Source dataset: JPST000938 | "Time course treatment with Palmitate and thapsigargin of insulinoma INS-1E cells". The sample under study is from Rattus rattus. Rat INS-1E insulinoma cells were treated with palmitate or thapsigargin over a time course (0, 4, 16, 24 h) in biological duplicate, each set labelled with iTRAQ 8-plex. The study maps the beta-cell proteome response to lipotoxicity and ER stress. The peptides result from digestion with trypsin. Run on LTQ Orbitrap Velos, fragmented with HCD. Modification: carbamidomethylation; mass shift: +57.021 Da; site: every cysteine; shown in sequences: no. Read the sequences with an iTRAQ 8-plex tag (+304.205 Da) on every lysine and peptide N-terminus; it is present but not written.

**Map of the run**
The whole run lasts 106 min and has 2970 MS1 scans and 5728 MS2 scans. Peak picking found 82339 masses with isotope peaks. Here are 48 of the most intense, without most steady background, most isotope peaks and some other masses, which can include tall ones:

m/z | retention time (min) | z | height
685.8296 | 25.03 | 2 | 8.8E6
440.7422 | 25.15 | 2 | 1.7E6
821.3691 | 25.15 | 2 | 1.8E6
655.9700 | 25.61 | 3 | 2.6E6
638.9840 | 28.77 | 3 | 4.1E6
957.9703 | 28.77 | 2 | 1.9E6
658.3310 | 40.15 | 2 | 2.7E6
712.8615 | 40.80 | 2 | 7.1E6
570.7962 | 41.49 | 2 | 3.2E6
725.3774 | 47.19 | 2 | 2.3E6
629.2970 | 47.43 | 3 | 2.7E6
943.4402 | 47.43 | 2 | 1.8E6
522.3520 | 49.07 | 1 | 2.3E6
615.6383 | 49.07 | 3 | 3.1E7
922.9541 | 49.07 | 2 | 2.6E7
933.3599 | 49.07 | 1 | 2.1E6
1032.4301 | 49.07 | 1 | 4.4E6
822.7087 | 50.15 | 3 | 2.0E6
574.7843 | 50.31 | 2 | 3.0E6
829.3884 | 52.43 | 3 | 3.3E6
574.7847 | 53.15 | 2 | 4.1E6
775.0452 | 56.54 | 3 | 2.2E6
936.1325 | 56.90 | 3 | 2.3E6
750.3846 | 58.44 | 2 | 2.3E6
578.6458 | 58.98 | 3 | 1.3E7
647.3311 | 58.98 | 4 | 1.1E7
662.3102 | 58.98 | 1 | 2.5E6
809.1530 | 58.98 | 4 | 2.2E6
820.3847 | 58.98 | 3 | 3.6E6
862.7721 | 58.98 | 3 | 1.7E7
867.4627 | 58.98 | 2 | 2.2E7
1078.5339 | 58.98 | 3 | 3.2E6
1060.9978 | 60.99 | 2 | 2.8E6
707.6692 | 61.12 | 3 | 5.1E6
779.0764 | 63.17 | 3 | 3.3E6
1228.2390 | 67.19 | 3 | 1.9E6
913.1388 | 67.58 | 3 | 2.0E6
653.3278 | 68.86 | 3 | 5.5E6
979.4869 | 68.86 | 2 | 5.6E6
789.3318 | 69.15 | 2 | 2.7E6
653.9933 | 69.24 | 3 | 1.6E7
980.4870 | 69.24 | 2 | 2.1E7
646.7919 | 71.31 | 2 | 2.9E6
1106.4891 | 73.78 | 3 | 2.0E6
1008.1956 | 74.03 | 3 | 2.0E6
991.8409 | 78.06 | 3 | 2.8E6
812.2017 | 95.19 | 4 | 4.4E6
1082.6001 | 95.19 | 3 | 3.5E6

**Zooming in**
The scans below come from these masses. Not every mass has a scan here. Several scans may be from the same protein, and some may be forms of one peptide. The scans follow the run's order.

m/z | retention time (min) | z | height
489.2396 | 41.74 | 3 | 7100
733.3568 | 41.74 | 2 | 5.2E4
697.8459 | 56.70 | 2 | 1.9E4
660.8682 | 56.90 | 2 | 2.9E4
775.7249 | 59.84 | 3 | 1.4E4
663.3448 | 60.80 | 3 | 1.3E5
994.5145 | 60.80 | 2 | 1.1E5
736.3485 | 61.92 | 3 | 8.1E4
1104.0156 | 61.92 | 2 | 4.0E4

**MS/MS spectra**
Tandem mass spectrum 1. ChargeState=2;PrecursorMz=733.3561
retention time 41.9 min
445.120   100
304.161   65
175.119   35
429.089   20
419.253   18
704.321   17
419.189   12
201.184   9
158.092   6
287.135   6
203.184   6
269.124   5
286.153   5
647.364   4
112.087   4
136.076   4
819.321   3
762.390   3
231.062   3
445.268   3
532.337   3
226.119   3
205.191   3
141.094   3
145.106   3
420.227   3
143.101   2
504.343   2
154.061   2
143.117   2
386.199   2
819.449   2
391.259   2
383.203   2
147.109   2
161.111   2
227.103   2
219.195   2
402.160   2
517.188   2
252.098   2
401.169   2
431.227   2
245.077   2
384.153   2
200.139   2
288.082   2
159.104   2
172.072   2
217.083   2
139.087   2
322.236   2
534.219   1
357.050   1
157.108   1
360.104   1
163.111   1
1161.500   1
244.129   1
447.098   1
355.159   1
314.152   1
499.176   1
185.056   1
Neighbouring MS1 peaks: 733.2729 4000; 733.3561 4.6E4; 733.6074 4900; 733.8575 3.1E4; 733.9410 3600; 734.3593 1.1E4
Peaks accounted for:
175.119,y1 +R
304.161,y2 +E
419.189,y3 +D
534.219,y4 +D
704.321,y6 +GI
419.253,b1 +N
532.337,b2 +L
647.364,b3 +D
762.390,b4 +D
157.108,y1-H2O
158.092,y1-NH3
286.153,y2-H2O
287.135,y2-NH3
402.160,y3-NH3
517.188,y4-NH3
391.259,a1
504.343,a2
217.083,DE-CO internal
231.062,DD internal
245.077,DE internal
288.082,DDG internal
360.104,DDE internal
401.169,LDDG internal
112.087,Imm-R-NH3
Candidate: NLDDGIDDER (prob. 0.99)
Protein: Polyadenylate-binding protein 1 (Pabpc1, Q9EPH8, Rattus norvegicus)

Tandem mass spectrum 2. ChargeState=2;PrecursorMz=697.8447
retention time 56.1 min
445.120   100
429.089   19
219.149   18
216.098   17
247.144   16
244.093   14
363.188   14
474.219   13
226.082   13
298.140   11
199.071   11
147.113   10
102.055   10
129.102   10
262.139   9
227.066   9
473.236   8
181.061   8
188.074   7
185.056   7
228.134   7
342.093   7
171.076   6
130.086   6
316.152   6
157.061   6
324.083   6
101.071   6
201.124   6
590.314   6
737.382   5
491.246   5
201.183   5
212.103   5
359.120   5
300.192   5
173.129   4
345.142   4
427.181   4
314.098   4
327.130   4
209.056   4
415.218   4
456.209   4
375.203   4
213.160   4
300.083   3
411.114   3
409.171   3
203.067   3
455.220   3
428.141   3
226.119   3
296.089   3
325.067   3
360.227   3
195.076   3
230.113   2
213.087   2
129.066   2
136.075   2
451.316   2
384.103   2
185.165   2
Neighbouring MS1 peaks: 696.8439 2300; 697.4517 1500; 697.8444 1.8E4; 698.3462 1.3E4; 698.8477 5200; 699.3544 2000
Peaks accounted for: nothing assigned
Candidate: unidentified

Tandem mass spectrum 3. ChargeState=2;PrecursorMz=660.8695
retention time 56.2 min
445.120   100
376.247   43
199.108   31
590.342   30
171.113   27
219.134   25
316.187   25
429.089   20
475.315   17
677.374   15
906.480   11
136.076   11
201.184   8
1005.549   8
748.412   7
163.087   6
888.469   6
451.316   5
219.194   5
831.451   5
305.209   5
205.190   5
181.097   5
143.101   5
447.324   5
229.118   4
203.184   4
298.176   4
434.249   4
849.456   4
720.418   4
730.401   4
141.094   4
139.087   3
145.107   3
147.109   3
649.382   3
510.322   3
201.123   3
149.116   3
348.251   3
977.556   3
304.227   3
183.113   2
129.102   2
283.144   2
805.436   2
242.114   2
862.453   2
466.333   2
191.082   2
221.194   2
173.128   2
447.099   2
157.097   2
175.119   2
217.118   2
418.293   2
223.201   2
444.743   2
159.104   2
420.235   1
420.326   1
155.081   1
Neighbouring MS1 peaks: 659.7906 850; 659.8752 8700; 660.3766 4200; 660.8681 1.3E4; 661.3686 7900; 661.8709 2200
Peaks accounted for:
219.134,y2 +TV
316.187,y3 +P
376.247,b1 +A
475.315,b2 +V
590.342,b3 +N(deam)
677.374,b4 +S
748.412,b5 +A
849.456,b6 +T
906.480,b7 +G
1005.549,b8 +V
201.123,y2-H2O
298.176,y3-H2O
730.401,b5-H2O
831.451,b6-H2O
888.469,b7-H2O
348.251,a1
447.324,a2
649.382,a4
720.418,a5
977.556,a8
129.102,GV-CO internal
157.097,GV internal
171.113,PT-CO internal
181.097,PT-H2O internal
199.108,PT internal
305.209,intact tag
Candidate: AVN(deam)SATGVPTV (prob. 0.99)
Protein: Polyadenylate-binding protein 1 (Pabpc1, Q9EPH8, Rattus norvegicus)

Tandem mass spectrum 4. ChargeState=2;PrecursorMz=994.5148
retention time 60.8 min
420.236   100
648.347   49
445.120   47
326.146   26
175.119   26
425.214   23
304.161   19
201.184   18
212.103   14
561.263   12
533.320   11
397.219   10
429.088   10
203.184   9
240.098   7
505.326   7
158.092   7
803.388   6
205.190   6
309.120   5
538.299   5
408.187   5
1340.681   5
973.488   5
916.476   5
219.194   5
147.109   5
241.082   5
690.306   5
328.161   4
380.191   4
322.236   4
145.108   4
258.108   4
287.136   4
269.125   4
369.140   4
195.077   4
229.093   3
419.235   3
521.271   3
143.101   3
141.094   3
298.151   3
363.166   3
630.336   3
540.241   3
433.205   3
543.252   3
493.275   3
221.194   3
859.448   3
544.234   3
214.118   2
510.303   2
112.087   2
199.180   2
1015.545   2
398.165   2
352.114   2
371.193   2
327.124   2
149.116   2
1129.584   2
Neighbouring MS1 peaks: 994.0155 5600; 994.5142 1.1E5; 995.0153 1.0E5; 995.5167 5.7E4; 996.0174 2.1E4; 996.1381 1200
Peaks accounted for:
175.119,y1 +R
304.161,y2 +E
433.205,y3 +E
561.263,y4 +Q
690.306,y5 +E
803.388,y6 +I
916.476,y7 +I
1015.545,y8 +V
1129.584,y9 +N
1340.681,y11 +PN
420.236,b1 +D
533.320,b2 +L
648.347,b3 +D
859.448,b5 +PN
973.488,b6 +N
158.092,y1-NH3
287.136,y2-NH3
543.252,y4-H2O
544.234,y4-NH3
630.336,b3-H2O
505.326,a2
212.103,PN internal
214.118,NV internal
229.093,NN internal
240.098,EQ-H2O internal
258.108,EQ internal
326.146,PNN internal
327.124,DPN internal
328.161,NNV internal
371.193,IEQ internal
425.214,PNNV internal
538.299,PNNVI internal
112.087,Imm-R-NH3
Candidate: DLDPNNVIIEQEER (prob. 0.99)
Protein: Zinc finger CCHC domain-containing protein 17 (Zcchc17, A6ISP0, Rattus norvegicus)

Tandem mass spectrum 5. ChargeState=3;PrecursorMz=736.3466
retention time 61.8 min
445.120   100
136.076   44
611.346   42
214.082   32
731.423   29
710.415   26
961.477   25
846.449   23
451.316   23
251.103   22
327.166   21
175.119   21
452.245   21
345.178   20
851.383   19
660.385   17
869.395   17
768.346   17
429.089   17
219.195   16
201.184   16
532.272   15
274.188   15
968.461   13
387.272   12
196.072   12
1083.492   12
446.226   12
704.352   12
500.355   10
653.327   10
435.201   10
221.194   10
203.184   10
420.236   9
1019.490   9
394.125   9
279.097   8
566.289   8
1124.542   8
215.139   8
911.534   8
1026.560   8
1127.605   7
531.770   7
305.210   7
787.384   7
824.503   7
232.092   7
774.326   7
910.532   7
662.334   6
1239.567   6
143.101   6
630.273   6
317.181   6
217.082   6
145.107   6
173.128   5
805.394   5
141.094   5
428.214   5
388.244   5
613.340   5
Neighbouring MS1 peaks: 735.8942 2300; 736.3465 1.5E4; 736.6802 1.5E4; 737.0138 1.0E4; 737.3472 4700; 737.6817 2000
Peaks accounted for:
175.119,y1 +R
274.188,y2 +V
387.272,y3 +I
500.355,y4 +L
660.385,y5 +C
731.423,y6 +A
846.449,y7 +D
961.477,y8 +D
1124.542,y9 +Y
1239.567,y10 +D
452.245,b1 +M(ox)
566.289,b2 +N
653.327,b3 +S
768.346,b4 +D
869.395,b5 +T
968.461,b6 +V
1083.492,b7 +D
704.352,b4-CH4SO
805.394,b5-CH4SO
851.383,b5-H2O
1019.490,b7-CH4SO
394.125,DYD internal
136.076,Imm-Y
305.210,intact tag
Candidate: M(ox)NSDTVDYDDACLIVR (prob. 0.99)
Protein: Nipped-B protein (Nipbl, A0A0G2K0J4, Rattus norvegicus)

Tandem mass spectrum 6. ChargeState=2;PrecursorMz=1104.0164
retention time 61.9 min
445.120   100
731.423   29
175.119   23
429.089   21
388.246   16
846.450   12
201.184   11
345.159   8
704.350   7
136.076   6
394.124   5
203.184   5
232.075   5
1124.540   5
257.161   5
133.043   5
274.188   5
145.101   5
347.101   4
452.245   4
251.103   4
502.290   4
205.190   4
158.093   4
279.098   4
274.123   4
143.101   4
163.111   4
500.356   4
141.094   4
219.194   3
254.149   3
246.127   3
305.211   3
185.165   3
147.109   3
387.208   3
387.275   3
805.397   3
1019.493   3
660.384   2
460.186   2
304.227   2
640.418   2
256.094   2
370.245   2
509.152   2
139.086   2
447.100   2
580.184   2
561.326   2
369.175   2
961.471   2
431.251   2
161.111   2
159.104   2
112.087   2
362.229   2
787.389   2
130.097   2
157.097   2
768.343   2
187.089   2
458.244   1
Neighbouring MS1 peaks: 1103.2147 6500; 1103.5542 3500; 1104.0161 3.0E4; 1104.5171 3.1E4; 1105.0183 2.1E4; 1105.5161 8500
Same neutral mass as scan 5, in a different charge state and at about the same time. Recurring here: scan 5's y2, y3, y4, y5, y6, y7, y8 and y9.
Peaks accounted for:
175.119,y1 +R
274.188,y2 +V
387.275,y3 +I
500.356,y4 +L
660.384,y5 +C
731.423,y6 +A
846.450,y7 +D
961.471,y8 +D
1124.540,y9 +Y
452.245,b1 +M(ox)
768.343,b4 +NSD
158.093,y1-NH3
257.161,y2-NH3
370.245,y3-NH3
502.290,b2-CH4SO
704.350,b4-CH4SO
805.397,b5-CH4SO
1019.493,b7-CH4SO
345.159,ACL internal
347.101,DAC internal
387.208,CLI internal
394.124,DYD internal
458.244,ACLI internal
460.186,DACL internal
509.152,DYDD internal
112.087,Imm-R-NH3
133.043,Imm-C(cam)
136.076,Imm-Y
305.211,intact tag
Candidate: M(ox)NSDTVDYDDACLIVR (prob. 0.99)
Protein: Nipped-B protein (Nipbl, A0A0G2K0J4, Rattus norvegicus)

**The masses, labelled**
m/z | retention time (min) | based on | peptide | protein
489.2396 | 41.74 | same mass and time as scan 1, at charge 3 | NLDDGIDDER | Pabpc1
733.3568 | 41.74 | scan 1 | NLDDGIDDER | Pabpc1
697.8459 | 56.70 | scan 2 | no label | -
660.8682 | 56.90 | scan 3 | AVN(deam)SATGVPTV | Pabpc1
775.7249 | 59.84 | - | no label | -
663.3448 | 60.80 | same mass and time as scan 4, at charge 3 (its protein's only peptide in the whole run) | DLDPNNVIIEQEER | Zcchc17 (rests on one peptide)
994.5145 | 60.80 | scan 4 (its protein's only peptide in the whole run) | DLDPNNVIIEQEER | Zcchc17 (rests on one peptide)
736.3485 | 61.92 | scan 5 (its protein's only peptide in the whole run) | M(ox)NSDTVDYDDACLIVR | Nipbl (rests on one peptide)
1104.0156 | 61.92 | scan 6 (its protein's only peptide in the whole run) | M(ox)NSDTVDYDDACLIVR | Nipbl (rests on one peptide)

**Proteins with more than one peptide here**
- Scans 1 and 3: 2 peptides of Polyadenylate-binding protein 1 (Pabpc1, Q9EPH8, Rattus norvegicus). These scans cover residues 300-309 and 626-636 of its 636 residues.